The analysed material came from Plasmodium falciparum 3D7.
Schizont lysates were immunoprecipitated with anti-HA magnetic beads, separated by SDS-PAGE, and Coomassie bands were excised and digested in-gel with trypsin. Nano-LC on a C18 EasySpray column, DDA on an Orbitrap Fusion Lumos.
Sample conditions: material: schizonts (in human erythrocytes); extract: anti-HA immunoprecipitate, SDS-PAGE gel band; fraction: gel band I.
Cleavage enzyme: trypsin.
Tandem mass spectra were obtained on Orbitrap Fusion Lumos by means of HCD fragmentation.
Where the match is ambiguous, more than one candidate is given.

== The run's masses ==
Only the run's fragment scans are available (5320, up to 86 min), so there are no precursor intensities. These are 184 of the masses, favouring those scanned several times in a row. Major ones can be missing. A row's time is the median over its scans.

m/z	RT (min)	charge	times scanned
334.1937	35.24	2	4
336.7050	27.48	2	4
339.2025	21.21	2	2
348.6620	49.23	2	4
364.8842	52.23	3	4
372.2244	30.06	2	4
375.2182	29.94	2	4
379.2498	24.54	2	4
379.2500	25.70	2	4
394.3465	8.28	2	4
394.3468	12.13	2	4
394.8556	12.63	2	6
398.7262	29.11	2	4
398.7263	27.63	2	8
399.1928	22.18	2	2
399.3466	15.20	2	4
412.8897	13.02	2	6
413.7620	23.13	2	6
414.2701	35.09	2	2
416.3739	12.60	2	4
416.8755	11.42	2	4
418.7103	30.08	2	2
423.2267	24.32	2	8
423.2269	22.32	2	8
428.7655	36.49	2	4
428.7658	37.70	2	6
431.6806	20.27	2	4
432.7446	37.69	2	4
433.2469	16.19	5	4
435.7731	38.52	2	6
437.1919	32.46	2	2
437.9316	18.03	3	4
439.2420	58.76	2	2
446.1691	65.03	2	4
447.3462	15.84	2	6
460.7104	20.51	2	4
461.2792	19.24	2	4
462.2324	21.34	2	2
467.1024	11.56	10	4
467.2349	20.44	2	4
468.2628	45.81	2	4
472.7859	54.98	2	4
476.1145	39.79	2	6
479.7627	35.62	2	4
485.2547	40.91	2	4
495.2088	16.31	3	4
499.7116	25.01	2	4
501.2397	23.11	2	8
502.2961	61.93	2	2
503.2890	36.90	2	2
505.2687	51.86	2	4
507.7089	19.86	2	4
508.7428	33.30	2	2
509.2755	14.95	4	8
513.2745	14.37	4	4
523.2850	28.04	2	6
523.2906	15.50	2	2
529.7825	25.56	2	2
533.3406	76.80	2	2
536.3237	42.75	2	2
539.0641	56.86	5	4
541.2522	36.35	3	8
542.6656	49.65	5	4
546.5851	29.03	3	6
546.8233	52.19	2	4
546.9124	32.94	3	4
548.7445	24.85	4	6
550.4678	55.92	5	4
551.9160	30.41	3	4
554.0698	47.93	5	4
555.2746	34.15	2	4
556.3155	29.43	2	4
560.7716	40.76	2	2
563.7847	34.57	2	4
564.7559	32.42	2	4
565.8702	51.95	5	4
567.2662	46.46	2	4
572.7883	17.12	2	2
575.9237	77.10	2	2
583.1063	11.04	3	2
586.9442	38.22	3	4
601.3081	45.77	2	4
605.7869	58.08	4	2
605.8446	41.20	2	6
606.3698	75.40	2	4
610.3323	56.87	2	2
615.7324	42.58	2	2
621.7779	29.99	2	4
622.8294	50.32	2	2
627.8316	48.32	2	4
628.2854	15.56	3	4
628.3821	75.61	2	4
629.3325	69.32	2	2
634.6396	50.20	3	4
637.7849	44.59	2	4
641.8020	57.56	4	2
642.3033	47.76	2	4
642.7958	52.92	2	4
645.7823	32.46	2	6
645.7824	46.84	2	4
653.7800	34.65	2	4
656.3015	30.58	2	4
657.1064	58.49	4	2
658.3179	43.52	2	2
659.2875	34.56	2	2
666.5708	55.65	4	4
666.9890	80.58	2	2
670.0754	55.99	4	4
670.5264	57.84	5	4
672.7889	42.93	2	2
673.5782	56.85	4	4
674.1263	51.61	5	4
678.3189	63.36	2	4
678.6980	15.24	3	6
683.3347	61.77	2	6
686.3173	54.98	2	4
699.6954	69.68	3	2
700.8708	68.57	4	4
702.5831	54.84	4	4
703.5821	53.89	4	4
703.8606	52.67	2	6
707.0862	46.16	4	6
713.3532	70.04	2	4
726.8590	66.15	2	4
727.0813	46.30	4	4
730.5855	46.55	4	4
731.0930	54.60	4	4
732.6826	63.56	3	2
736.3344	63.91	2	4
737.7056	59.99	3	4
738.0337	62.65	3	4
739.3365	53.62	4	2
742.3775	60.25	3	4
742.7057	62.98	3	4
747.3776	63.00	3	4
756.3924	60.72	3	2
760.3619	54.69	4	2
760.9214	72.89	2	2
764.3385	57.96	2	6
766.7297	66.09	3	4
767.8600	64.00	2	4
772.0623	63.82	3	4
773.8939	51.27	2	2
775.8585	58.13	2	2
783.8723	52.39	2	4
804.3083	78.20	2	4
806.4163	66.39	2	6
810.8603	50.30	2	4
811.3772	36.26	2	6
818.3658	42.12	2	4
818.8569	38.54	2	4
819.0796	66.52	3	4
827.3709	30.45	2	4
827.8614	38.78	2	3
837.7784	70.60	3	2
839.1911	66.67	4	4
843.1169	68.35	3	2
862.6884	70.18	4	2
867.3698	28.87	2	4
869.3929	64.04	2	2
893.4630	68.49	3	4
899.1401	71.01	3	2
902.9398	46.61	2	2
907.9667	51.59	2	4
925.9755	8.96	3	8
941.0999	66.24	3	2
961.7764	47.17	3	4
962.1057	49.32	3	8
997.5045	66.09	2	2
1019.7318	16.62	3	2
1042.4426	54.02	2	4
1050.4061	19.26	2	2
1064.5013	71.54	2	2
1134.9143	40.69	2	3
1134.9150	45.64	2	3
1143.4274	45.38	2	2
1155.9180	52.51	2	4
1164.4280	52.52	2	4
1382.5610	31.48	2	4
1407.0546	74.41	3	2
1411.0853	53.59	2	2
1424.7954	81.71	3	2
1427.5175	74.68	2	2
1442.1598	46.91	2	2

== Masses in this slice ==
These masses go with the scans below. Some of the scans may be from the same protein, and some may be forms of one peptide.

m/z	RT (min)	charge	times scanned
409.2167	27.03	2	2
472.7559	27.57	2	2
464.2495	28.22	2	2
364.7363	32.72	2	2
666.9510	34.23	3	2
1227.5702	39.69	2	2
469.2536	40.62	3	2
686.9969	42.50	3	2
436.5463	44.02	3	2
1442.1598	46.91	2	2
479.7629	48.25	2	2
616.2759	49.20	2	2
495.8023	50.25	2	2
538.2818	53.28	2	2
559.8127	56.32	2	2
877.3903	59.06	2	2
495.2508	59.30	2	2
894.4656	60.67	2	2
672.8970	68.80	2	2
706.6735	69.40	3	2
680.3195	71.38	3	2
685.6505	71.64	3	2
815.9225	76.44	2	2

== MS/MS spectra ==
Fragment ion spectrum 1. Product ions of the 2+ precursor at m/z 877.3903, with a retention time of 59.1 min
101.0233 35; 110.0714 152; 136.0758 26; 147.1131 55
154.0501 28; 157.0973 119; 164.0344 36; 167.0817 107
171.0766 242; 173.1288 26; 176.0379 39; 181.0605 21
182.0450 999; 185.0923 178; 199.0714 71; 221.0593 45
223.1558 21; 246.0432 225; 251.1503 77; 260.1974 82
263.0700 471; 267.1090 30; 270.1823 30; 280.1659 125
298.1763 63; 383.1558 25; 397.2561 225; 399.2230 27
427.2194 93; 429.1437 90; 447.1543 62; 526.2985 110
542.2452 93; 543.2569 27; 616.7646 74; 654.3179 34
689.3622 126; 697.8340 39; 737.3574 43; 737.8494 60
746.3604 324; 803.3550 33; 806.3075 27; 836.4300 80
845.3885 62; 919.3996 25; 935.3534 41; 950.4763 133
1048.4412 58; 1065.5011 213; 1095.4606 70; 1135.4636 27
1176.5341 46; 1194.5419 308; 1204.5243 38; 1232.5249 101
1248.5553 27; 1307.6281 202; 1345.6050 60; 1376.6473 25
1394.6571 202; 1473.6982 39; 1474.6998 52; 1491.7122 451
Top candidate: DM(ox)PSLEDNFYEHLK
Posterior probability: 0.99
Interpreted peaks: 110.0714 -> imm H | 136.0758 -> imm Y | 147.1131 -> y1 | 157.0973 -> internal PS-28 | 167.0817 -> internal PS-18 | 185.0923 -> internal PS | 199.0714 -> b2-64 | 223.1558 -> internal HL-28 | 251.1503 -> internal HL | 260.1974 -> y2 | 263.0700 -> b2 | 267.1090 -> internal EH | 280.1659 -> internal PSL-18 | 298.1763 -> internal PSL | 383.1558 -> b4-64 | 397.2561 -> y3 | 427.2194 -> internal PSLE | 429.1437 -> b4-18 | 447.1543 -> b4 | 526.2985 -> y4 | 542.2452 -> internal PSLED | 543.2569 -> internal YEHL | 654.3179 -> y10^2+ | 689.3622 -> y5 | 697.8340 -> y11^2+ | 737.3574 -> y12-18^2+ | 737.8494 -> y12-17^2+ | 746.3604 -> y12^2+ | 836.4300 -> y6 | 845.3885 -> parent-64^2+ | 950.4763 -> y7 | 1065.5011 -> y8 | 1176.5341 -> y9-18 | 1194.5419 -> y9 | 1307.6281 -> y10 | 1376.6473 -> y11-18 | 1394.6571 -> y11 | 1473.6982 -> y12-18 | 1474.6998 -> y12-18 iso1 | 1491.7122 -> y12

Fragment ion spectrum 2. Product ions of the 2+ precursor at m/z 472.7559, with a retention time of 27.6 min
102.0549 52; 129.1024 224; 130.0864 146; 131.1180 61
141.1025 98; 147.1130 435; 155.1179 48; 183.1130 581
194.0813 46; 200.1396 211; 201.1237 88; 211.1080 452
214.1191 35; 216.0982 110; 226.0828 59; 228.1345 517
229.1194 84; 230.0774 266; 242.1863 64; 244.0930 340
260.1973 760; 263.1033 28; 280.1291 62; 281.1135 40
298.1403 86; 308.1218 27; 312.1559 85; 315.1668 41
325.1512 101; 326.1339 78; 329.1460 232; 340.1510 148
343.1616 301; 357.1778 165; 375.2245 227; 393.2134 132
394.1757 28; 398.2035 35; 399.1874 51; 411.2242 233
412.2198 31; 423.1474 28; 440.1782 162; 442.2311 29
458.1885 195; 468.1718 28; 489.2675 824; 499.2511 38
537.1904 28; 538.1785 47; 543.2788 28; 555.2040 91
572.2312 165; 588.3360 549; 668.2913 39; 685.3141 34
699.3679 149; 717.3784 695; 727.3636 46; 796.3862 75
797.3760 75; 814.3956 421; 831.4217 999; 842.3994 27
Top candidate: LNEVNDLK
Posterior probability: 0.99
Interpreted peaks: 102.0549 -> imm E | 129.1024 -> y1-18 | 130.0864 -> y1-17 | 147.1130 -> y1 | 200.1396 -> a2 | 201.1237 -> internal EV-28 | 211.1080 -> b2-17 | 214.1191 -> internal VN | 216.0982 -> internal NE-28 | 226.0828 -> internal NE-18 | 228.1345 -> b2 | 229.1194 -> internal EV | 230.0774 -> internal ND | 242.1863 -> y2-18 | 244.0930 -> internal NE | 260.1973 -> y2 | 325.1512 -> internal NEV-18 | 329.1460 -> internal VND | 340.1510 -> b3-17 | 343.1616 -> internal NEV | 357.1778 -> b3 | 375.2245 -> y3 | 442.2311 -> internal VNDL | 458.1885 -> internal EVND | 489.2675 -> y4 | 588.3360 -> y5 | 668.2913 -> b6-17 | 685.3141 -> b6 | 699.3679 -> y6-18 | 717.3784 -> y6 | 814.3956 -> y7-17 | 831.4217 -> y7

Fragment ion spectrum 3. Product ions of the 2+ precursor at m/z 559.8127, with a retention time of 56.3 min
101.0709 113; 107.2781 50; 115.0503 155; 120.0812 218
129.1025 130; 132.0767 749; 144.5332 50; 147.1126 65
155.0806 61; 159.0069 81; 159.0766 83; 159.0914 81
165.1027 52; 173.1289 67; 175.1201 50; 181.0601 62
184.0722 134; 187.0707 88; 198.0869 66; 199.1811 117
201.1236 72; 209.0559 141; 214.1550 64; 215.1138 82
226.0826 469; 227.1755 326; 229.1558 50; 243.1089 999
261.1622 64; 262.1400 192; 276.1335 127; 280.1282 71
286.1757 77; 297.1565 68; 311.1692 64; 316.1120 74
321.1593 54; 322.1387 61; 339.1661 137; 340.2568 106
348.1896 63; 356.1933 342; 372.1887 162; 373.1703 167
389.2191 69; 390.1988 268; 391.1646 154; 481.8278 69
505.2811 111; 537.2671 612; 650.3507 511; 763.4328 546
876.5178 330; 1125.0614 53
Top candidate: NQLIIFQDK
Posterior probability: 0.99
Interpreted peaks: 101.0709 -> imm Q | 120.0812 -> imm F | 129.1025 -> y1-18 | 147.1126 -> y1 | 199.1811 -> internal LI-28 | 215.1138 -> a2 | 226.0826 -> b2-17 | 227.1755 -> internal LI | 243.1089 -> b2 | 261.1622 -> internal IF | 262.1400 -> y2 | 276.1335 -> internal FQ | 339.1661 -> b3-17 | 340.2568 -> internal LII | 356.1933 -> b3 | 372.1887 -> y3-18 | 373.1703 -> y3-17 | 389.2191 -> internal IFQ | 390.1988 -> y3 | 391.1646 -> internal FQD | 537.2671 -> y4 | 650.3507 -> y5 | 763.4328 -> y6 | 876.5178 -> y7

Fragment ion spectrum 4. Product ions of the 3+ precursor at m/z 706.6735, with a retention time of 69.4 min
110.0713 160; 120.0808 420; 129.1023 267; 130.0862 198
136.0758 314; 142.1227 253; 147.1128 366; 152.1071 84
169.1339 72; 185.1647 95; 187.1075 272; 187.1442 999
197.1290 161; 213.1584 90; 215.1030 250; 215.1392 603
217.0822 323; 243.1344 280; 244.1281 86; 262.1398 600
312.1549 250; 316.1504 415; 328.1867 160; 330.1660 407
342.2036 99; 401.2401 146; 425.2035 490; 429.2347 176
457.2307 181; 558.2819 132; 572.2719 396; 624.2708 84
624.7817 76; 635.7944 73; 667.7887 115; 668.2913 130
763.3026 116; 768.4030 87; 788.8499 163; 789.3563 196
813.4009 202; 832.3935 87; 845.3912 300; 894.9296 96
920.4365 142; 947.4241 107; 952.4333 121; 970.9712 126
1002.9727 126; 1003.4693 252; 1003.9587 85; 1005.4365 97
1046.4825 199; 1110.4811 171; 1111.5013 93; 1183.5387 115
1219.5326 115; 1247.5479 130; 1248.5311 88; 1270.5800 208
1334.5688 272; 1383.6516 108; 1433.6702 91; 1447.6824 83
Top candidate: ITDVLELSHYDM(ox)IFYDK
Posterior probability: 0.99
Interpreted peaks: 110.0713 -> imm H | 120.0808 -> imm F | 129.1023 -> y1-18 | 130.0862 -> y1-17 | 136.0758 -> imm Y | 147.1128 -> y1 | 185.1647 -> internal VL-28 | 187.1075 -> internal DV-28 | 187.1442 -> a2 | 197.1290 -> b2-18 | 213.1584 -> internal VL | 215.1030 -> internal DV | 215.1392 -> b2 | 217.0822 -> internal TD | 243.1344 -> internal LE | 244.1281 -> y2-18 | 262.1398 -> y2 | 312.1549 -> b3-18 | 316.1504 -> internal TDV | 328.1867 -> internal DVL | 330.1660 -> b3 | 342.2036 -> internal VLE | 401.2401 -> a4 | 425.2035 -> y3 | 429.2347 -> b4 | 457.2307 -> internal DVLE | 572.2719 -> y4 | 624.2708 -> y9^2+ | 635.7944 -> y10-64^2+ | 667.7887 -> y10^2+ | 668.2913 -> y10^2+ iso1 | 788.8499 -> y12^2+ | 789.3563 -> y12^2+ iso1 | 813.4009 -> y13-64^2+ | 832.3935 -> y6 | 845.3912 -> y13^2+ | 894.9296 -> y14^2+ | 947.4241 -> y7 | 952.4333 -> y15^2+ | 970.9712 -> y16-64^2+ | 1002.9727 -> y16^2+ | 1003.4693 -> y16^2+ iso1 | 1046.4825 -> y8-64 | 1110.4811 -> y8 | 1183.5387 -> y9-64 | 1247.5479 -> y9 | 1270.5800 -> y10-64 | 1334.5688 -> y10 | 1383.6516 -> y11-64 | 1433.6702 -> b12

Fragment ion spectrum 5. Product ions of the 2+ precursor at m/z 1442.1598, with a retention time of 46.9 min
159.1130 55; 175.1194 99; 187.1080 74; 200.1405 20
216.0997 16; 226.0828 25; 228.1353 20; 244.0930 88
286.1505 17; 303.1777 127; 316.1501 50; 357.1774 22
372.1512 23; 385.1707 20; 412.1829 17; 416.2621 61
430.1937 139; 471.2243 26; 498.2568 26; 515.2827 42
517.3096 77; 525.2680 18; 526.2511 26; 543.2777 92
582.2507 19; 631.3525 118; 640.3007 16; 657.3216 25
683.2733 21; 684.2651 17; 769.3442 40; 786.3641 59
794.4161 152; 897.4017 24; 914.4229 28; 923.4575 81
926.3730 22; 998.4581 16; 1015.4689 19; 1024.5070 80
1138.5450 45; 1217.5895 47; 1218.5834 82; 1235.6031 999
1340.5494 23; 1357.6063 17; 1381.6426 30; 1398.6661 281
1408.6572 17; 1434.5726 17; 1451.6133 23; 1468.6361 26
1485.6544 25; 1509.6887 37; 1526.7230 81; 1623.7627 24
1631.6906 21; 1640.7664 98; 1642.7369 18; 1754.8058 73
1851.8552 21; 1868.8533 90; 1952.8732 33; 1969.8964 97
Top candidate: SVENINEQTNNNQYPNTEYNTIQR
Posterior probability: 0.99
Interpreted peaks: 159.1130 -> a2 | 175.1194 -> y1 | 187.1080 -> b2 | 200.1405 -> internal NI-28 | 216.0997 -> internal TN | 226.0828 -> internal EN-18 | 228.1353 -> internal NI | 244.0930 -> internal EN | 286.1505 -> y2-17 | 303.1777 -> y2 | 316.1501 -> b3 | 357.1774 -> internal ENI | 372.1512 -> internal NEQ | 412.1829 -> b4-18 | 416.2621 -> y3 | 430.1937 -> b4 | 515.2827 -> a5 | 517.3096 -> y4 | 525.2680 -> b5-18 | 526.2511 -> b5-17 | 543.2777 -> b5 | 631.3525 -> y5 | 640.3007 -> b6-17 | 657.3216 -> b6 | 769.3442 -> b7-17 | 786.3641 -> b7 | 794.4161 -> y6 | 897.4017 -> b8-17 | 914.4229 -> b8 | 923.4575 -> y7 | 1015.4689 -> b9 | 1024.5070 -> y8 | 1138.5450 -> y9 | 1217.5895 -> y10-18 | 1218.5834 -> y10-17 | 1235.6031 -> y10 | 1357.6063 -> b12 | 1381.6426 -> y11-17 | 1398.6661 -> y11 | 1468.6361 -> b13-17 | 1485.6544 -> b13 | 1509.6887 -> y12-17 | 1526.7230 -> y12 | 1631.6906 -> b14-17 | 1640.7664 -> y13 | 1754.8058 -> y14 | 1868.8533 -> y15 | 1952.8732 -> y16-17 | 1969.8964 -> y16

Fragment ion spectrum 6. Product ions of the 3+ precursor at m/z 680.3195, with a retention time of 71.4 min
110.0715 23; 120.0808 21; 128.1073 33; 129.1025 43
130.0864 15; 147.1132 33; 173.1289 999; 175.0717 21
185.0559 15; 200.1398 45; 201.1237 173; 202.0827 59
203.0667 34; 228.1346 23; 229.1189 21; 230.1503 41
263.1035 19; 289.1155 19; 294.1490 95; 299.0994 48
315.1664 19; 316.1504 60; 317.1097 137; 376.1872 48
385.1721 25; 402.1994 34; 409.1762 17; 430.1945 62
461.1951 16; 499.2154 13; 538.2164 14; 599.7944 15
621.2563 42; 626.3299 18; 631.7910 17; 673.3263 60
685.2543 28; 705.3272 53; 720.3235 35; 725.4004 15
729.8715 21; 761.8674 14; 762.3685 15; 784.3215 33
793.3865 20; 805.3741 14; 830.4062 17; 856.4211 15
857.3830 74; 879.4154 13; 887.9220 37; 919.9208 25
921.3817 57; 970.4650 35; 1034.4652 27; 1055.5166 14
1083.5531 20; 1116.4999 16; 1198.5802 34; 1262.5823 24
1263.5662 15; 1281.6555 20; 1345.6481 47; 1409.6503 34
Top candidate: SIDSNIFDLLHVM(ox)EDM(ox)K
Posterior probability: 0.99
Interpreted peaks: 110.0715 -> imm H | 120.0808 -> imm F | 129.1025 -> y1-18 | 130.0864 -> y1-17 | 147.1132 -> y1 | 173.1289 -> a2 | 175.0717 -> internal DS-28 | 185.0559 -> internal DS-18 | 200.1398 -> internal NI-28 | 201.1237 -> b2 | 202.0827 -> internal SN | 203.0667 -> internal DS | 228.1346 -> internal NI | 229.1189 -> internal ID | 230.1503 -> y2-64 | 263.1035 -> internal FD | 294.1490 -> y2 | 299.0994 -> internal DSN-18 | 315.1664 -> internal SNI | 316.1504 -> b3 | 317.1097 -> internal DSN | 376.1872 -> internal IFD | 385.1721 -> b4-18 | 409.1762 -> y3 | 430.1945 -> internal IDSN | 461.1951 -> y7^2+ | 499.2154 -> b5-18 | 538.2164 -> y4 | 599.7944 -> y10-64^2+ | 621.2563 -> y5-64 | 631.7910 -> y10^2+ | 673.3263 -> y11-64^2+ | 685.2543 -> y5 | 705.3272 -> y11^2+ | 720.3235 -> y6-64 | 729.8715 -> y12-64^2+ | 761.8674 -> y12^2+ | 762.3685 -> y12^2+ iso1 | 784.3215 -> y6 | 857.3830 -> y7-64 | 887.9220 -> y15-64^2+ | 919.9208 -> y15^2+ | 921.3817 -> y7 | 970.4650 -> y8-64 | 1034.4652 -> y8 | 1083.5531 -> y9-64 | 1198.5802 -> y10-64 | 1262.5823 -> y10 | 1345.6481 -> y11-64 | 1409.6503 -> y11

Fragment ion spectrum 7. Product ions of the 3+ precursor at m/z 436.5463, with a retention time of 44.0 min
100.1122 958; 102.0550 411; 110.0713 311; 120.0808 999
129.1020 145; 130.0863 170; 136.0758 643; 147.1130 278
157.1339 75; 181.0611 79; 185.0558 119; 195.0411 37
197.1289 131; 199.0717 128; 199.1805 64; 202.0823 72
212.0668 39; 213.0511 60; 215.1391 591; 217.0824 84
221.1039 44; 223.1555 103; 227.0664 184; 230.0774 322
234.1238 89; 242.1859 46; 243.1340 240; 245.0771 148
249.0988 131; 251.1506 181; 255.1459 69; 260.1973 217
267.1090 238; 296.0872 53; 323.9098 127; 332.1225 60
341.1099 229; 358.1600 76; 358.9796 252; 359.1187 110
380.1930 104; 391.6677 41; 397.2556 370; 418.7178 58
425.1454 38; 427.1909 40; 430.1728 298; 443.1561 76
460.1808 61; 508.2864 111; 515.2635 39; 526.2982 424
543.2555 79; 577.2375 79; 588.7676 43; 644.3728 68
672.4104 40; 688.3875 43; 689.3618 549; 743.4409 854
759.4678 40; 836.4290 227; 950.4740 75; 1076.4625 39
Relative to scan 1, this peptide measures about 446.15 Da lighter. Shared peaks include scan 1's y1, y2, y3, y4, y5, y6 and y7.
Top candidate: LEDNFYEHLK
Posterior probability: 0.99
Interpreted peaks: 102.0550 -> imm E | 110.0713 -> imm H | 120.0808 -> imm F | 129.1020 -> y1-18 | 130.0863 -> y1-17 | 136.0758 -> imm Y | 147.1130 -> y1 | 202.0823 -> internal DN-28 | 215.1391 -> a2 | 217.0824 -> internal ED-28 | 223.1555 -> internal HL-28 | 227.0664 -> internal ED-18 | 230.0774 -> internal DN | 242.1859 -> y2-18 | 243.1340 -> b2 | 245.0771 -> internal ED | 249.0988 -> internal EH-18 | 251.1506 -> internal HL | 260.1973 -> y2 | 267.1090 -> internal EH | 341.1099 -> internal EDN-18 | 358.1600 -> b3 | 359.1187 -> internal EDN | 380.1930 -> internal EHL | 397.2556 -> y3 | 418.7178 -> y6^2+ | 430.1728 -> internal YEH | 508.2864 -> y4-18 | 526.2982 -> y4 | 543.2555 -> internal YEHL | 577.2375 -> internal FYEH | 588.7676 -> y9-18^2+ | 689.3618 -> y5 | 836.4290 -> y6 | 950.4740 -> y7

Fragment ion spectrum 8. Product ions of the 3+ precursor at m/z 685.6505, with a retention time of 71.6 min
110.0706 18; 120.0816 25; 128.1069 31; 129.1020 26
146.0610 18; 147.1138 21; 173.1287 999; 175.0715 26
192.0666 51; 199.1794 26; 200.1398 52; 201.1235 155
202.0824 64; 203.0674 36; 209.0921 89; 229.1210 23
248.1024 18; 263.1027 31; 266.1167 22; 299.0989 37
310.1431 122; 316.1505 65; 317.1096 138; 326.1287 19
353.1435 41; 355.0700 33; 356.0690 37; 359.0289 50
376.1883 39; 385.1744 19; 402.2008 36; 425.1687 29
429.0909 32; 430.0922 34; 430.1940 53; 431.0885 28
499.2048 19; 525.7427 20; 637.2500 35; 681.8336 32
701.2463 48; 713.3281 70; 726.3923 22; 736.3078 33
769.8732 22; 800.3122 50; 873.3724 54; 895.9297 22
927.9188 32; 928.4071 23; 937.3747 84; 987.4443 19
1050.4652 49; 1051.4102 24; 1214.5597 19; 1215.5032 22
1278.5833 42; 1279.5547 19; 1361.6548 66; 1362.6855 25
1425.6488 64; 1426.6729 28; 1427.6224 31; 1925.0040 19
Relative to scan 6, the neutral mass is about 15.99 Da heavier. Shared peaks include scan 6's b2, b3 and y1. Shifted by that mass: scan 6's y2 to 310.1431, y3 to 425.1687, y5 to 701.2463, y6 to 800.3122, y7 to 937.3747.
Top candidate: SIDSNIFDLLHVM(ox)EDM(diox)K
Posterior probability: 0.90
Interpreted peaks: 110.0706 -> imm H | 120.0816 -> imm F | 129.1020 -> y1-18 | 147.1138 -> y1 | 173.1287 -> a2 | 175.0715 -> internal DS-28 | 201.1235 -> b2 | 202.0824 -> internal SN | 203.0674 -> internal DS | 229.1210 -> internal ID | 263.1027 -> internal FD | 299.0989 -> internal DSN-18 | 310.1431 -> y2 | 316.1505 -> b3 | 317.1096 -> internal DSN | 376.1883 -> internal IFD | 385.1744 -> b4-18 | 425.1687 -> y3 | 430.1940 -> internal IDSN | 499.2048 -> b5-18 | 525.7427 -> y8^2+ | 637.2500 -> y5-64 | 701.2463 -> y5 | 713.3281 -> y11^2+ | 769.8732 -> y12^2+ | 800.3122 -> y6 | 927.9188 -> y15^2+ | 937.3747 -> y7 | 1050.4652 -> y8 | 1278.5833 -> y10 | 1425.6488 -> y11

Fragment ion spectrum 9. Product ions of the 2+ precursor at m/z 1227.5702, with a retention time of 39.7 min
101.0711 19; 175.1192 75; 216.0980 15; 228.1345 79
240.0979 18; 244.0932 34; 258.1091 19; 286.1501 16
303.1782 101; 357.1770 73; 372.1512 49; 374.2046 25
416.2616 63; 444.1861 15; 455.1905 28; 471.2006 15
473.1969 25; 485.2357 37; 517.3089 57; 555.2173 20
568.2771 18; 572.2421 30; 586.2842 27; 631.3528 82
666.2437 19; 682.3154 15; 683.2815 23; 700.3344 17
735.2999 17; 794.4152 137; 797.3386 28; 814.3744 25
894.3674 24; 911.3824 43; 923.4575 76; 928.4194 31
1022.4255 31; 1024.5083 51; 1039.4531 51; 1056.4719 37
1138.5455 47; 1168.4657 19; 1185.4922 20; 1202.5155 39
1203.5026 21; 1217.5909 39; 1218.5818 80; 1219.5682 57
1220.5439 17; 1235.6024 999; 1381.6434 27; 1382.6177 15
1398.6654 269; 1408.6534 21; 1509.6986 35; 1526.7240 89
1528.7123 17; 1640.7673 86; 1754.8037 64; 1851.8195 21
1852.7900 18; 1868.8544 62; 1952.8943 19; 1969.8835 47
Compared with scan 5, this peptide measures about 429.18 Da lighter. Recurring here: that scan's y8, y9, y10, y11, y12, y13, y14 and y15. Shifted by that mass: that scan's b7 to 357.1770 (b3 here), b8 to 485.2357 (b4 here), b9 to 586.2842 (b5 here), b12 to 928.4194 (b8 here), b13 to 1056.4719 (b9 here).
Top candidate: INEQTNNNQYPNTEYNTIQR
Posterior probability: 0.99
Interpreted peaks: 101.0711 -> imm Q | 175.1192 -> y1 | 216.0980 -> internal TN | 228.1345 -> b2 | 240.0979 -> internal EQ-18 | 244.0932 -> internal NE | 258.1091 -> internal EQ | 286.1501 -> y2-17 | 303.1782 -> y2 | 357.1770 -> b3 | 372.1512 -> internal NEQ | 416.2616 -> y3 | 444.1861 -> internal TNNN | 473.1969 -> internal NEQT | 485.2357 -> b4 | 517.3089 -> y4 | 568.2771 -> b5-18 | 586.2842 -> b5 | 631.3528 -> y5 | 682.3154 -> b6-18 | 794.4152 -> y6 | 797.3386 -> b7-17 | 814.3744 -> b7 | 911.3824 -> b8-17 | 923.4575 -> y7 | 928.4194 -> b8 | 1024.5083 -> y8 | 1039.4531 -> b9-17 | 1056.4719 -> b9 | 1138.5455 -> y9 | 1202.5155 -> b10-17 | 1217.5909 -> y10-18 | 1235.6024 -> y10 | 1381.6434 -> y11-17 | 1398.6654 -> y11 | 1509.6986 -> y12-17 | 1526.7240 -> y12 | 1640.7673 -> y13 | 1754.8037 -> y14 | 1851.8195 -> y15-17 | 1868.8544 -> y15

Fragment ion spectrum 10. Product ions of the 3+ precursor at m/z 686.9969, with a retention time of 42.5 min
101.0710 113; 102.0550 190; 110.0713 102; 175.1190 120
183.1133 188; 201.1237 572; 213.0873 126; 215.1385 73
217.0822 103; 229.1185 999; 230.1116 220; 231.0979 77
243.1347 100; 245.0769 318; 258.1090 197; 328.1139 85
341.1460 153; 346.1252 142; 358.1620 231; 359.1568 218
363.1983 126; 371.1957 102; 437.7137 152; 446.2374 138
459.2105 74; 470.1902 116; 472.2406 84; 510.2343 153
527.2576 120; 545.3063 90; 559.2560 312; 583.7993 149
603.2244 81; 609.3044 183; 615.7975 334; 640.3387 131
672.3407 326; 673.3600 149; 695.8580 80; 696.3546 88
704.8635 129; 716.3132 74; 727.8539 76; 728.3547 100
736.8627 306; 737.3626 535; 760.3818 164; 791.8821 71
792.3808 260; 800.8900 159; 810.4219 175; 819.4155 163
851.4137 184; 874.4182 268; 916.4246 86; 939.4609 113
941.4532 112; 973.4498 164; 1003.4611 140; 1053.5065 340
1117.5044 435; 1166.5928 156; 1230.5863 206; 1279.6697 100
Top candidate: LDETQELINEHQVM(ox)STR
Posterior probability: 0.99
Interpreted peaks: 101.0710 -> imm Q | 102.0550 -> imm E | 110.0713 -> imm H | 175.1190 -> y1 | 201.1237 -> a2 | 213.0873 -> internal ET-18 | 215.1385 -> internal EL-28 | 217.0822 -> internal DE-28 | 229.1185 -> b2 | 230.1116 -> internal TQ | 231.0979 -> internal ET | 243.1347 -> internal EL | 245.0769 -> internal DE | 258.1090 -> internal QE | 328.1139 -> internal DET-18 | 341.1460 -> internal ETQ-18 | 346.1252 -> internal DET | 358.1620 -> b3 | 359.1568 -> internal ETQ | 363.1983 -> y3 | 371.1957 -> internal QEL | 437.7137 -> y7^2+ | 446.2374 -> y4-64 | 459.2105 -> b4 | 472.2406 -> internal TQEL | 510.2343 -> y4 | 527.2576 -> y9-64^2+ | 545.3063 -> y5-64 | 559.2560 -> y9^2+ | 583.7993 -> y10-64^2+ | 609.3044 -> y5 | 615.7975 -> y10^2+ | 640.3387 -> y11-64^2+ | 672.3407 -> y11^2+ | 673.3600 -> y6-64 | 704.8635 -> y12-64^2+ | 716.3132 -> b6 | 727.8539 -> y12-18^2+ | 728.3547 -> y12-17^2+ | 736.8627 -> y12^2+ | 737.3626 -> y6 | 791.8821 -> y13-18^2+ | 792.3808 -> y13-17^2+ | 800.8900 -> y13^2+ | 810.4219 -> y7-64 | 819.4155 -> y14-64^2+ | 851.4137 -> y14^2+ | 874.4182 -> y7 | 939.4609 -> y8-64 | 941.4532 -> y16-64^2+ | 973.4498 -> y16^2+ | 1003.4611 -> y8 | 1053.5065 -> y9-64 | 1117.5044 -> y9 | 1166.5928 -> y10-64 | 1230.5863 -> y10 | 1279.6697 -> y11-64

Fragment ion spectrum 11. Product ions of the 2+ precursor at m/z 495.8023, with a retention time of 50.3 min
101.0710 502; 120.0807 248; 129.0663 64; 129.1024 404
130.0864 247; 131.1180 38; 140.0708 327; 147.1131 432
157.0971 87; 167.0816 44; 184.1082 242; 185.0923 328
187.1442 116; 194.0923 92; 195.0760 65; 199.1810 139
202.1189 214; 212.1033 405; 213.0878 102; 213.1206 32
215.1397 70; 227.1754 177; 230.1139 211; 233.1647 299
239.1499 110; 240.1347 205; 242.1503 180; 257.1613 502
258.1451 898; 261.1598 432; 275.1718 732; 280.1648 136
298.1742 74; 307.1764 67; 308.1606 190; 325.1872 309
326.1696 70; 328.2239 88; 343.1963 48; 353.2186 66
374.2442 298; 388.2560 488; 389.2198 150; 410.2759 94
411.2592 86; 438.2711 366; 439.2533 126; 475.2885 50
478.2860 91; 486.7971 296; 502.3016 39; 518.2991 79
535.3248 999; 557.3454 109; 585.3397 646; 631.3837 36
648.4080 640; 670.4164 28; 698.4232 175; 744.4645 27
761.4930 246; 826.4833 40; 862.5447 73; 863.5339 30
Top candidate: QTIIFIQK
Posterior probability: 0.99
Interpreted peaks: 101.0710 -> a1 | 120.0807 -> imm F | 129.1024 -> y1-18 | 130.0864 -> y1-17 | 147.1131 -> y1 | 187.1442 -> internal TI-28 | 199.1810 -> internal II-28 | 202.1189 -> a2 | 212.1033 -> b2-18 | 213.0878 -> b2-17 | 215.1397 -> internal TI | 227.1754 -> internal II | 230.1139 -> b2 | 233.1647 -> internal IF-28 | 242.1503 -> internal IQ | 257.1613 -> y2-18 | 258.1451 -> y2-17 | 261.1598 -> internal IF | 275.1718 -> y2 | 325.1872 -> b3-18 | 326.1696 -> b3-17 | 328.2239 -> internal TII | 343.1963 -> b3 | 374.2442 -> internal IIF | 388.2560 -> y3 | 389.2198 -> internal FIQ | 438.2711 -> b4-18 | 439.2533 -> b4-17 | 475.2885 -> internal TIIF | 486.7971 -> parent-18^2+ | 502.3016 -> internal IFIQ | 518.2991 -> y4-17 | 535.3248 -> y4 | 585.3397 -> b5-18 | 631.3837 -> y5-17 | 648.4080 -> y5 | 698.4232 -> b6-18 | 744.4645 -> y6-17 | 761.4930 -> y6 | 826.4833 -> b7-18 | 862.5447 -> y7

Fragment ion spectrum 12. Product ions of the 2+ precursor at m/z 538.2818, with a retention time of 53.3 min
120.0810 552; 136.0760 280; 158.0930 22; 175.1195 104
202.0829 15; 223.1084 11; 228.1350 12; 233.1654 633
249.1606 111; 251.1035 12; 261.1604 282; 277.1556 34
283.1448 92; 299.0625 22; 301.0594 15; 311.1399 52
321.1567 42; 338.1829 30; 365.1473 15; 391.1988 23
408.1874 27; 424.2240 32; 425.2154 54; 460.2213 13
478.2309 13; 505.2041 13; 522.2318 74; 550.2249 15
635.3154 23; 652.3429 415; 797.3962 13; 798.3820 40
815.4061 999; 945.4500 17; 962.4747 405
Top candidate: IFYINSYR
Posterior probability: 0.99
Interpreted peaks: 120.0810 -> imm F | 136.0760 -> imm Y | 158.0930 -> y1-17 | 175.1195 -> y1 | 202.0829 -> internal NS | 223.1084 -> internal SY-28 | 228.1350 -> internal IN | 233.1654 -> a2 | 249.1606 -> internal YI-28 | 251.1035 -> internal SY | 261.1604 -> b2 | 277.1556 -> internal YI | 283.1448 -> internal FY-28 | 311.1399 -> internal FY | 321.1567 -> y2-17 | 338.1829 -> y2 | 365.1473 -> internal NSY | 391.1988 -> internal YIN | 408.1874 -> y3-17 | 424.2240 -> b3 | 425.2154 -> y3 | 478.2309 -> internal YINS | 522.2318 -> y4-17 | 635.3154 -> y5-17 | 652.3429 -> y5 | 797.3962 -> y6-18 | 798.3820 -> y6-17 | 815.4061 -> y6 | 945.4500 -> y7-17 | 962.4747 -> y7

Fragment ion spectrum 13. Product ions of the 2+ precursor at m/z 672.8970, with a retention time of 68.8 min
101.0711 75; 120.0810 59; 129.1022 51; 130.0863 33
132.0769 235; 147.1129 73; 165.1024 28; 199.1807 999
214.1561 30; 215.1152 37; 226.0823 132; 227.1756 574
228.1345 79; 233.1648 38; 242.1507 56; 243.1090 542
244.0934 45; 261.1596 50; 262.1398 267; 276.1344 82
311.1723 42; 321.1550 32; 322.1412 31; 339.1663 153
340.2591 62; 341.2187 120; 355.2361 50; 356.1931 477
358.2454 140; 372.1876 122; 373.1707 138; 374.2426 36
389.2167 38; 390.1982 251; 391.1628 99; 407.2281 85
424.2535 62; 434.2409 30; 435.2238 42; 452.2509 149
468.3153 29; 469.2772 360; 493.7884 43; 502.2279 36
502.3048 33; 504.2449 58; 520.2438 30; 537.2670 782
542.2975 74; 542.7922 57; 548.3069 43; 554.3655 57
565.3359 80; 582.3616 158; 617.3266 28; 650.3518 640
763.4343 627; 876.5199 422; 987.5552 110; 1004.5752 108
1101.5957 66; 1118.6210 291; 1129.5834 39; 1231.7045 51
Compared with scan 3, this peptide measures about 226.17 Da heavier. Recurring here: that scan's y1, y2, y3, y4, y5, y6 and y7. Shifted by that mass: that scan's b2 to 469.2772 (b4 here), b3 to 582.3616 (b5 here).
Top candidate: LLNQLIIFQDK
Posterior probability: 0.99
Interpreted peaks: 101.0711 -> imm Q | 120.0810 -> imm F | 129.1022 -> y1-18 | 130.0863 -> y1-17 | 147.1129 -> y1 | 199.1807 -> a2 | 214.1561 -> internal QL-28 | 215.1152 -> internal NQ-28 | 227.1756 -> b2 | 228.1345 -> internal LN | 233.1648 -> internal IF-28 | 242.1507 -> internal QL | 243.1090 -> internal NQ | 244.0934 -> internal QD | 261.1596 -> internal IF | 262.1398 -> y2 | 276.1344 -> internal FQ | 340.2591 -> internal LII | 341.2187 -> b3 | 355.2361 -> internal QLI | 356.1931 -> internal LNQ | 372.1876 -> y3-18 | 373.1707 -> y3-17 | 374.2426 -> internal IIF | 389.2167 -> internal IFQ | 390.1982 -> y3 | 391.1628 -> internal FQD | 452.2509 -> b4-17 | 468.3153 -> internal QLII | 469.2772 -> b4 | 493.7884 -> y8-18^2+ | 502.3048 -> internal IIFQ | 504.2449 -> internal IFQD | 520.2438 -> y4-17 | 537.2670 -> y4 | 554.3655 -> a5 | 565.3359 -> b5-17 | 582.3616 -> b5 | 650.3518 -> y5 | 763.4343 -> y6 | 876.5199 -> y7 | 987.5552 -> y8-17 | 1004.5752 -> y8 | 1101.5957 -> y9-17 | 1118.6210 -> y9 | 1231.7045 -> y10

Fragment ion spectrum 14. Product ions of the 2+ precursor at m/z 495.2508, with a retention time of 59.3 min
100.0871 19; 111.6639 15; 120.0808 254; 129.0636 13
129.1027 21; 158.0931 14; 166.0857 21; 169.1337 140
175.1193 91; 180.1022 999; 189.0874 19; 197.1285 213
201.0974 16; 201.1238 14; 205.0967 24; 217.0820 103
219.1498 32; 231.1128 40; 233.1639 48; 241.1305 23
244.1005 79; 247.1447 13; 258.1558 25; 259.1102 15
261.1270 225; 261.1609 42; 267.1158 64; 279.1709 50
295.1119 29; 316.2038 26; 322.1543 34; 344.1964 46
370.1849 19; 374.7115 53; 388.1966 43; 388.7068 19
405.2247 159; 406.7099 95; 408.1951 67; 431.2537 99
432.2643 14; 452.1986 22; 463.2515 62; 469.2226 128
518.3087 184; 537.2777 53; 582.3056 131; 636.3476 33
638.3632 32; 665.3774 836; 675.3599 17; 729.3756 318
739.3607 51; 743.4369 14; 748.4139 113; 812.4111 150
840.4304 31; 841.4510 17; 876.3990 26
Top candidate: LM(ox)FIFM(ox)R
Posterior probability: 0.99
Interpreted peaks: 120.0808 -> imm F | 158.0931 -> y1-17 | 175.1193 -> y1 | 197.1285 -> b2-64 | 258.1558 -> y2-64 | 261.1270 -> b2 | 322.1543 -> y2 | 344.1964 -> b3-64 | 405.2247 -> y3-64 | 408.1951 -> b3 | 452.1986 -> y3-17 | 463.2515 -> parent-64^2+ | 469.2226 -> y3 | 518.3087 -> y4-64 | 582.3056 -> y4 | 665.3774 -> y5-64 | 729.3756 -> y5 | 812.4111 -> y6-64

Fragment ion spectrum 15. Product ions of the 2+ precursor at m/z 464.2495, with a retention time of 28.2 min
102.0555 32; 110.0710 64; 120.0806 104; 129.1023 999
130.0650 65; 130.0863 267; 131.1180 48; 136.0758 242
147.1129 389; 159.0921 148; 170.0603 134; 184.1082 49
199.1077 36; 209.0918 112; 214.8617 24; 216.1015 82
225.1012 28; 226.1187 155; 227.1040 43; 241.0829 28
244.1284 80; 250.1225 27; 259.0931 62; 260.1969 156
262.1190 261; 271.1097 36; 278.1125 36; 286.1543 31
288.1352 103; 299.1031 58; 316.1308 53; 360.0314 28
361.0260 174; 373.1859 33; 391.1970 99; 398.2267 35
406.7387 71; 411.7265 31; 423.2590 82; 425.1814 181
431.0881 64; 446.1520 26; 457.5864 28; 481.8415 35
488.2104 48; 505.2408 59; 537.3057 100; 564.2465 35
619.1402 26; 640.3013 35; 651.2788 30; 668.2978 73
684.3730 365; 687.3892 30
Top candidate: DKFNYIK
Posterior probability: 0.99
Interpreted peaks: 120.0806 -> imm F | 129.1023 -> y1-18 | 130.0863 -> y1-17 | 136.0758 -> imm Y | 147.1129 -> y1 | 226.1187 -> b2-18 | 227.1040 -> b2-17 | 244.1284 -> b2 | 260.1969 -> y2 | 262.1190 -> internal FN | 278.1125 -> internal NY | 373.1859 -> b3-18 | 391.1970 -> b3 | 398.2267 -> y6-17^2+ | 406.7387 -> y6^2+ | 423.2590 -> y3 | 425.1814 -> internal FNY | 488.2104 -> b4-17 | 505.2408 -> b4 | 537.3057 -> y4 | 651.2788 -> b5-17 | 668.2978 -> b5 | 684.3730 -> y5

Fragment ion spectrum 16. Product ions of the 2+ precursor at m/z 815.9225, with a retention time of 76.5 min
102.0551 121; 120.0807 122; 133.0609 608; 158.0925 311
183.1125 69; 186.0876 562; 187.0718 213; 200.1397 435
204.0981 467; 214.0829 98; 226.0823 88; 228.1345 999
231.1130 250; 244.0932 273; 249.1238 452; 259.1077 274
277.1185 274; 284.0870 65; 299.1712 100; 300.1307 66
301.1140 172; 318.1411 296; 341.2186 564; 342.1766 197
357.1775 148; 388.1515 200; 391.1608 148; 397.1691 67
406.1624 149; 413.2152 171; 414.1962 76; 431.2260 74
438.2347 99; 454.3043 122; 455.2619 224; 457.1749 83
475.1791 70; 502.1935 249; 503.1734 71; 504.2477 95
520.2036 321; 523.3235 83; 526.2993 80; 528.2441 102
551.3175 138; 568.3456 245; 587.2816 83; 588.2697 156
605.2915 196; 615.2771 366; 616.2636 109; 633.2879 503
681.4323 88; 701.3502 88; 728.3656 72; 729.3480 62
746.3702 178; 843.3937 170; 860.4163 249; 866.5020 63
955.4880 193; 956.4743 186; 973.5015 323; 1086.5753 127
Top candidate: EFENILNLLNINAN
Posterior probability: 0.99
Interpreted peaks: 102.0551 -> a1 | 120.0807 -> imm F | 133.0609 -> y1 | 186.0876 -> y2-18 | 187.0718 -> y2-17 | 200.1397 -> internal NI-28 | 204.0981 -> y2 | 226.0823 -> internal EN-18 | 228.1345 -> internal NI | 244.0932 -> internal EN | 249.1238 -> a2 | 259.1077 -> b2-18 | 277.1185 -> b2 | 299.1712 -> internal INA | 300.1307 -> y3-18 | 301.1140 -> y3-17 | 318.1411 -> y3 | 341.2186 -> internal NIL | 342.1766 -> internal NIN | 357.1775 -> internal ENI | 388.1515 -> b3-18 | 391.1608 -> internal FEN | 406.1624 -> b3 | 413.2152 -> y4-18 | 414.1962 -> y4-17 | 431.2260 -> y4 | 454.3043 -> internal ILNL | 455.2619 -> internal NILN | 502.1935 -> b4-18 | 503.1734 -> b4-17 | 504.2477 -> internal FENI | 520.2036 -> b4 | 528.2441 -> y5-17 | 605.2915 -> a5 | 615.2771 -> b5-18 | 616.2636 -> b5-17 | 633.2879 -> b5 | 728.3656 -> b6-18 | 729.3480 -> b6-17 | 746.3702 -> b6 | 843.3937 -> b7-17 | 860.4163 -> b7 | 955.4880 -> b8-18 | 956.4743 -> b8-17 | 973.5015 -> b8 | 1086.5753 -> b9

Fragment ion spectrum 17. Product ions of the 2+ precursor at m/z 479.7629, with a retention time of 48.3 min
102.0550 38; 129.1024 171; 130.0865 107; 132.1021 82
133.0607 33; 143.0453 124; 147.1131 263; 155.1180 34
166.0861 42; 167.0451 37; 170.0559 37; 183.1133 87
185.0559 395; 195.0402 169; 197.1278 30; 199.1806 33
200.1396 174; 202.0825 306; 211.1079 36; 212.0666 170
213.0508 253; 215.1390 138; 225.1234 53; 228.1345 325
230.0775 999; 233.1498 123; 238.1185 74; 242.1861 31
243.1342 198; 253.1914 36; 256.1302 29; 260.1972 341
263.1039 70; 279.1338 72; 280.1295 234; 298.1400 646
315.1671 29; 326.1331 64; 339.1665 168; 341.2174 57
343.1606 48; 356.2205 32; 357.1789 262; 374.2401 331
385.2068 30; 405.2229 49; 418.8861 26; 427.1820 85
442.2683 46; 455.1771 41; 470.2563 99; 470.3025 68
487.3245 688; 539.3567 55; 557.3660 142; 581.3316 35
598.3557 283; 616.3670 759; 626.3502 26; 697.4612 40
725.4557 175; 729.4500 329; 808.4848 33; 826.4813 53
Top candidate: DNIELNLK
Posterior probability: 0.99
Interpreted peaks: 102.0550 -> imm E | 129.1024 -> y1-18 | 130.0865 -> y1-17 | 147.1131 -> y1 | 200.1396 -> internal NI-28 | 202.0825 -> a2 | 212.0666 -> b2-18 | 213.0508 -> b2-17 | 215.1390 -> internal IE-28 | 225.1234 -> internal IE-18 | 228.1345 -> internal NI | 230.0775 -> b2 | 242.1861 -> y2-18 | 243.1342 -> internal IE | 260.1972 -> y2 | 315.1671 -> a3 | 326.1331 -> b3-17 | 339.1665 -> internal NIE-18 | 341.2174 -> internal LNL | 343.1606 -> b3 | 356.2205 -> y6-18^2+ | 357.1789 -> internal NIE | 374.2401 -> y3 | 455.1771 -> b4-17 | 470.3025 -> y4-17 | 487.3245 -> y4 | 598.3557 -> y5-18 | 616.3670 -> y5 | 729.4500 -> y6

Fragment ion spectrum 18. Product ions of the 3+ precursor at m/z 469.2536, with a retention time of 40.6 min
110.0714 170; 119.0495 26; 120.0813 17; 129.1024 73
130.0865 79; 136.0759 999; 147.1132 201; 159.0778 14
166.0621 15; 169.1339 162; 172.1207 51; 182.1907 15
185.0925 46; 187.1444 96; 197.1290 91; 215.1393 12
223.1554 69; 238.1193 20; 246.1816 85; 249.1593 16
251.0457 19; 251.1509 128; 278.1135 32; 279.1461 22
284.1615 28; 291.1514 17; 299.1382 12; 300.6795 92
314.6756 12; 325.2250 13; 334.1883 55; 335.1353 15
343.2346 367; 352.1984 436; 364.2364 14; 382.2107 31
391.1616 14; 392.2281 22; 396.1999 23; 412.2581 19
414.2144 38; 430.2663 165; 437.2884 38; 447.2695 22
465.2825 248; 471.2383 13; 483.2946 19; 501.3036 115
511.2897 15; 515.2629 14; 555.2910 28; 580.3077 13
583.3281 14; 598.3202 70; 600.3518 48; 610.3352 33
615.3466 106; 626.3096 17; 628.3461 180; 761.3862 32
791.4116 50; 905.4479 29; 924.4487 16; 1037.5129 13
Top candidate: TIHIYYNASPVK
Posterior probability: 0.99
Interpreted peaks: 110.0714 -> imm H | 129.1024 -> y1-18 | 130.0865 -> y1-17 | 136.0759 -> imm Y | 147.1132 -> y1 | 159.0778 -> internal AS | 172.1207 -> y3^2+ | 185.0925 -> internal SP | 187.1444 -> a2 | 197.1290 -> b2-18 | 215.1393 -> b2 | 223.1554 -> internal IH-28 | 246.1816 -> y2 | 251.1509 -> internal IH | 278.1135 -> internal YN | 284.1615 -> internal SPV | 314.6756 -> b5^2+ | 325.2250 -> y3-18 | 334.1883 -> b3-18 | 343.2346 -> y3 | 352.1984 -> b3 | 364.2364 -> internal IHI | 412.2581 -> y4-18 | 414.2144 -> internal HIY | 430.2663 -> y4 | 437.2884 -> a4 | 447.2695 -> b4-18 | 465.2825 -> b4 | 471.2383 -> y8^2+ | 483.2946 -> y5-18 | 501.3036 -> y5 | 598.3202 -> y6-17 | 600.3518 -> a5 | 610.3352 -> b5-18 | 615.3466 -> y6 | 628.3461 -> b5 | 761.3862 -> y7-17 | 791.4116 -> b6 | 905.4479 -> b7 | 924.4487 -> y8-17

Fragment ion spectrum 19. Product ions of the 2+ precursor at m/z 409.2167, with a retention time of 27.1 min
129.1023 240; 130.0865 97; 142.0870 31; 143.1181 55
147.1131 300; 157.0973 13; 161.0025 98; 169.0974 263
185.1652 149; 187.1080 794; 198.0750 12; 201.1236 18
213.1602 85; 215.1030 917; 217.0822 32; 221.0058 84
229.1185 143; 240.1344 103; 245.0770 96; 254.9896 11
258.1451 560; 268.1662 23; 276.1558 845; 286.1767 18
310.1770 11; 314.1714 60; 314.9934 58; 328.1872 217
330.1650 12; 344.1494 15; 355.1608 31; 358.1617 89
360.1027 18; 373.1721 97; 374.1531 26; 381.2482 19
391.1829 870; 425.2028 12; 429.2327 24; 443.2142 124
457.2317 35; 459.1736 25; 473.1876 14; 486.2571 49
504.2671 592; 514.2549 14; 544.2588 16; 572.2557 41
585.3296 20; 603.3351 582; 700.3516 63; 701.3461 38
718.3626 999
Top candidate: VDVIDEK
Posterior probability: 0.99
Interpreted peaks: 129.1023 -> y1-18 | 130.0865 -> y1-17 | 147.1131 -> y1 | 185.1652 -> internal VI-28 | 187.1080 -> a2 | 201.1236 -> internal ID-28 | 213.1602 -> internal VI | 215.1030 -> b2 | 217.0822 -> internal DE-28 | 229.1185 -> internal ID | 245.0770 -> internal DE | 258.1451 -> y2-18 | 276.1558 -> y2 | 286.1767 -> a3 | 314.1714 -> b3 | 328.1872 -> internal DVI | 358.1617 -> internal IDE | 373.1721 -> y3-18 | 374.1531 -> y3-17 | 391.1829 -> y3 | 443.2142 -> internal DVID | 457.2317 -> internal VIDE | 486.2571 -> y4-18 | 504.2671 -> y4 | 585.3296 -> y5-18 | 603.3351 -> y5 | 700.3516 -> y6-18 | 718.3626 -> y6

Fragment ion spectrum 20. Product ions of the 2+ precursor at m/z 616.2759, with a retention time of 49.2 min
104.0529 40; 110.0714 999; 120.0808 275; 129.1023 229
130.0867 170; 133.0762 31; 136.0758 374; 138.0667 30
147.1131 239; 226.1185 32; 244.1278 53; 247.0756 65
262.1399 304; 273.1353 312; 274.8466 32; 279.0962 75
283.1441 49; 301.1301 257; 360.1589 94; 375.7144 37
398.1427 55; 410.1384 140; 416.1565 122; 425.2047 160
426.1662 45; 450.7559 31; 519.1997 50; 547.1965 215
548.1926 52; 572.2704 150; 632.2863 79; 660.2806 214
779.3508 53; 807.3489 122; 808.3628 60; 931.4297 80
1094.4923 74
Against scan 4, this peptide measures about 886.46 Da lighter. Shared peaks include that scan's y1, y2, y3 and y4. Shifted by that mass: scan 4's b12 to 547.1965 (b4 here).
Top candidate: HYDMIFYDK
Posterior probability: 0.99
Interpreted peaks: 104.0529 -> imm M | 110.0714 -> imm H | 120.0808 -> imm F | 129.1023 -> y1-18 | 130.0867 -> y1-17 | 136.0758 -> imm Y | 147.1131 -> y1 | 244.1278 -> y2-18 | 247.0756 -> internal DM | 262.1399 -> y2 | 273.1353 -> a2 | 279.0962 -> internal YD | 301.1301 -> b2 | 360.1589 -> internal DMI | 398.1427 -> b3-18 | 410.1384 -> internal YDM | 416.1565 -> b3 | 425.2047 -> y3 | 426.1662 -> internal FYD | 519.1997 -> a4 | 547.1965 -> b4 | 572.2704 -> y4 | 632.2863 -> a5 | 660.2806 -> b5 | 779.3508 -> a6 | 807.3489 -> b6 | 931.4297 -> y7 | 1094.4923 -> y8

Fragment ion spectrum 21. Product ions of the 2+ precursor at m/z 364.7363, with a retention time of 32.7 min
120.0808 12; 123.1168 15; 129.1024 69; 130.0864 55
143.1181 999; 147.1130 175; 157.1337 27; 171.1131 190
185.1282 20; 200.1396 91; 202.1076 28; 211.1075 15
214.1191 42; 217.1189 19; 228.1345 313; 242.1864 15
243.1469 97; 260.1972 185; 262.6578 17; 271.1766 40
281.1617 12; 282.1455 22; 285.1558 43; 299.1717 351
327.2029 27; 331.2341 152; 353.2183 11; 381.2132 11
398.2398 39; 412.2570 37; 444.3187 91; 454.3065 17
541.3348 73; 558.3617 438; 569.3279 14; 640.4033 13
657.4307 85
Top candidate: AVNLAIK
Posterior probability: 0.99
Interpreted peaks: 129.1024 -> y1-18 | 130.0864 -> y1-17 | 143.1181 -> a2 | 147.1130 -> y1 | 157.1337 -> internal LA-28 | 171.1131 -> b2 | 185.1282 -> internal LA | 200.1396 -> internal NL-28 | 214.1191 -> internal VN | 228.1345 -> internal NL | 242.1864 -> y2-18 | 260.1972 -> y2 | 285.1558 -> b3 | 299.1717 -> internal NLA | 327.2029 -> internal VNL | 331.2341 -> y3 | 381.2132 -> b4-17 | 398.2398 -> b4 | 412.2570 -> internal NLAI | 444.3187 -> y4 | 541.3348 -> y5-17 | 558.3617 -> y5 | 640.4033 -> y6-17 | 657.4307 -> y6

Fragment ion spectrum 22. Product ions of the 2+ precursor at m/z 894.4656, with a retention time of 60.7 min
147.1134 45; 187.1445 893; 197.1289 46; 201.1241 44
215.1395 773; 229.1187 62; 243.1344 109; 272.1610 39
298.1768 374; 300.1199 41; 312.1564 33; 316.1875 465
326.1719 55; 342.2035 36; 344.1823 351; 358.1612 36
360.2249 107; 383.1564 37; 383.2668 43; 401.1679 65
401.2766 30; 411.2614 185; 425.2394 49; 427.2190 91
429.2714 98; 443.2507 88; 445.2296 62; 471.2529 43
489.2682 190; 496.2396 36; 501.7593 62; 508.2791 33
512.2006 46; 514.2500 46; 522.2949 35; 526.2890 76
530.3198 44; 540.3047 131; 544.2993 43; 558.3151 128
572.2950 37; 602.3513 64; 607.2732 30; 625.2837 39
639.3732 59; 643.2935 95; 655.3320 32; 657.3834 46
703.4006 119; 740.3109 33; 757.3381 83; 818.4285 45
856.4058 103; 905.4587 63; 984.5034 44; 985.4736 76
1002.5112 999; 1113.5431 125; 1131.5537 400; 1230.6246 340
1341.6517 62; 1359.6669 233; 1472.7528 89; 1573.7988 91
Top candidate: unassigned

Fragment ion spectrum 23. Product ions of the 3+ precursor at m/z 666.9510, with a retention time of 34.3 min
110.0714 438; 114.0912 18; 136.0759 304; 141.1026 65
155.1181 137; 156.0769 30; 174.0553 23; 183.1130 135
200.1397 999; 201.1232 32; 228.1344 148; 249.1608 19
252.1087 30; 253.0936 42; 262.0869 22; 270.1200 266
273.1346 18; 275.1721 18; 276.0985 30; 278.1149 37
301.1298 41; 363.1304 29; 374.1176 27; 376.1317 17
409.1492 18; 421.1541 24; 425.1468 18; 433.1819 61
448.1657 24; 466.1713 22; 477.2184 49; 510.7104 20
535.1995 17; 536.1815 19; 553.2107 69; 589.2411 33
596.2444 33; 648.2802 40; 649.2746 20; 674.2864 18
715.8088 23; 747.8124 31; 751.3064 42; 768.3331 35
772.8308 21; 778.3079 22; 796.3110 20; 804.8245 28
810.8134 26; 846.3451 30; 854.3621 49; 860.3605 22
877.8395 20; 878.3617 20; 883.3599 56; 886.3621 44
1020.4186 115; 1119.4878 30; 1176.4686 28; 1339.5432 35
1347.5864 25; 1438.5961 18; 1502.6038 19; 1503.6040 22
Top candidate: NIYNM(ox)NNVHDTAYYHN
Posterior probability: 0.99
Interpreted peaks: 110.0714 -> imm H | 136.0759 -> imm Y | 200.1397 -> a2 | 228.1344 -> b2 | 252.1087 -> y2-18 | 253.0936 -> y2-17 | 262.0869 -> internal NM(ox) | 270.1200 -> y2 | 273.1346 -> internal YH-28 | 278.1149 -> internal YN | 301.1298 -> internal YH | 376.1317 -> internal NM(ox)N | 425.1468 -> internal YNM(ox) | 433.1819 -> y3 | 510.7104 -> y8^2+ | 596.2444 -> y4 | 674.2864 -> y11^2+ | 715.8088 -> y12-64^2+ | 747.8124 -> y12^2+ | 751.3064 -> y6-17 | 768.3331 -> y6 | 772.8308 -> y13-64^2+ | 796.3110 -> y13-17^2+ | 804.8245 -> y13^2+ | 854.3621 -> y14-64^2+ | 877.8395 -> y14-17^2+ | 883.3599 -> y7 | 886.3621 -> y14^2+ | 1020.4186 -> y8 | 1119.4878 -> y9 | 1347.5864 -> y11

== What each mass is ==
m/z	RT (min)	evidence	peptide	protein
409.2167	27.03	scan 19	VDVIDEK	Merozoite surface protein MSA180 (Q8IJQ4)
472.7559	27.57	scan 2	LNEVNDLK	Merozoite surface protein MSA180 (Q8IJQ4)
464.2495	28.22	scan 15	DKFNYIK	Merozoite surface protein MSA180 (Q8IJQ4)
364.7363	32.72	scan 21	AVNLAIK	SUB1
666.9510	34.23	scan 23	NIYNM(ox)NNVHDTAYYHN	Merozoite surface protein MSA180 (Q8IJQ4)
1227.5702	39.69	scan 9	INEQTNNNQYPNTEYNTIQR	Merozoite surface protein MSA180 (Q8IJQ4)
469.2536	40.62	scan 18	TIHIYYNASPVK	Merozoite surface protein MSA180 (Q8IJQ4)
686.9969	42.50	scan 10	LDETQELINEHQVM(ox)STR	SUB1
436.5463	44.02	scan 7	LEDNFYEHLK	Merozoite surface protein MSA180 (Q8IJQ4)
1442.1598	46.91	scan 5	SVENINEQTNNNQYPNTEYNTIQR	Merozoite surface protein MSA180 (Q8IJQ4)
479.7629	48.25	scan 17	DNIELNLK	SUB1
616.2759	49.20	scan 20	HYDMIFYDK	Merozoite surface protein MSA180 (Q8IJQ4)
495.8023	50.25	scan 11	QTIIFIQK	Merozoite surface protein MSA180 (Q8IJQ4)
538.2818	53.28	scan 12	IFYINSYR	Merozoite surface protein MSA180 (Q8IJQ4)
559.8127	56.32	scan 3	NQLIIFQDK	Merozoite surface protein MSA180 (Q8IJQ4)
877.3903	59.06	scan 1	DM(ox)PSLEDNFYEHLK	Merozoite surface protein MSA180 (Q8IJQ4)
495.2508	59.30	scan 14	LM(ox)FIFM(ox)R	Membrane associated histidine-rich protein 1 (C0H5L9)
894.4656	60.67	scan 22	not assigned	-
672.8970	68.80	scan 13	LLNQLIIFQDK	Merozoite surface protein MSA180 (Q8IJQ4)
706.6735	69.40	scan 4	ITDVLELSHYDM(ox)IFYDK	Merozoite surface protein MSA180 (Q8IJQ4)
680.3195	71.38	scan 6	SIDSNIFDLLHVM(ox)EDM(ox)K	Merozoite surface protein MSA180 (Q8IJQ4)
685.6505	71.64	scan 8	SIDSNIFDLLHVM(ox)EDM(diox)K	Merozoite surface protein MSA180 (Q8IJQ4)
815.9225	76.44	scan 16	EFENILNLLNINAN	Merozoite surface protein MSA180 (Q8IJQ4)

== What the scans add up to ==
- Scans 1, 2, 3, 4, 5, 6, 7, 8, 9, 11, 12, 13, 15, 16, 18, 19, 20 and 23: 17 peptides of Merozoite surface protein MSA180 (PF3D7_1014100, Q8IJQ4). These scans cover residues 497-503, 534-550, 556-563, 576-592, 616-629, 676-691, 703-718, 726-739, 745-764, 775-782 and 1079-1102 of its 1455 residues.
- Scans 10, 17 and 21: 3 peptides of Subtilisin-like protease 1 (SUB1, Q8I0V0). These scans cover residues 351-367, 384-391 and 660-666 of its 688 residues.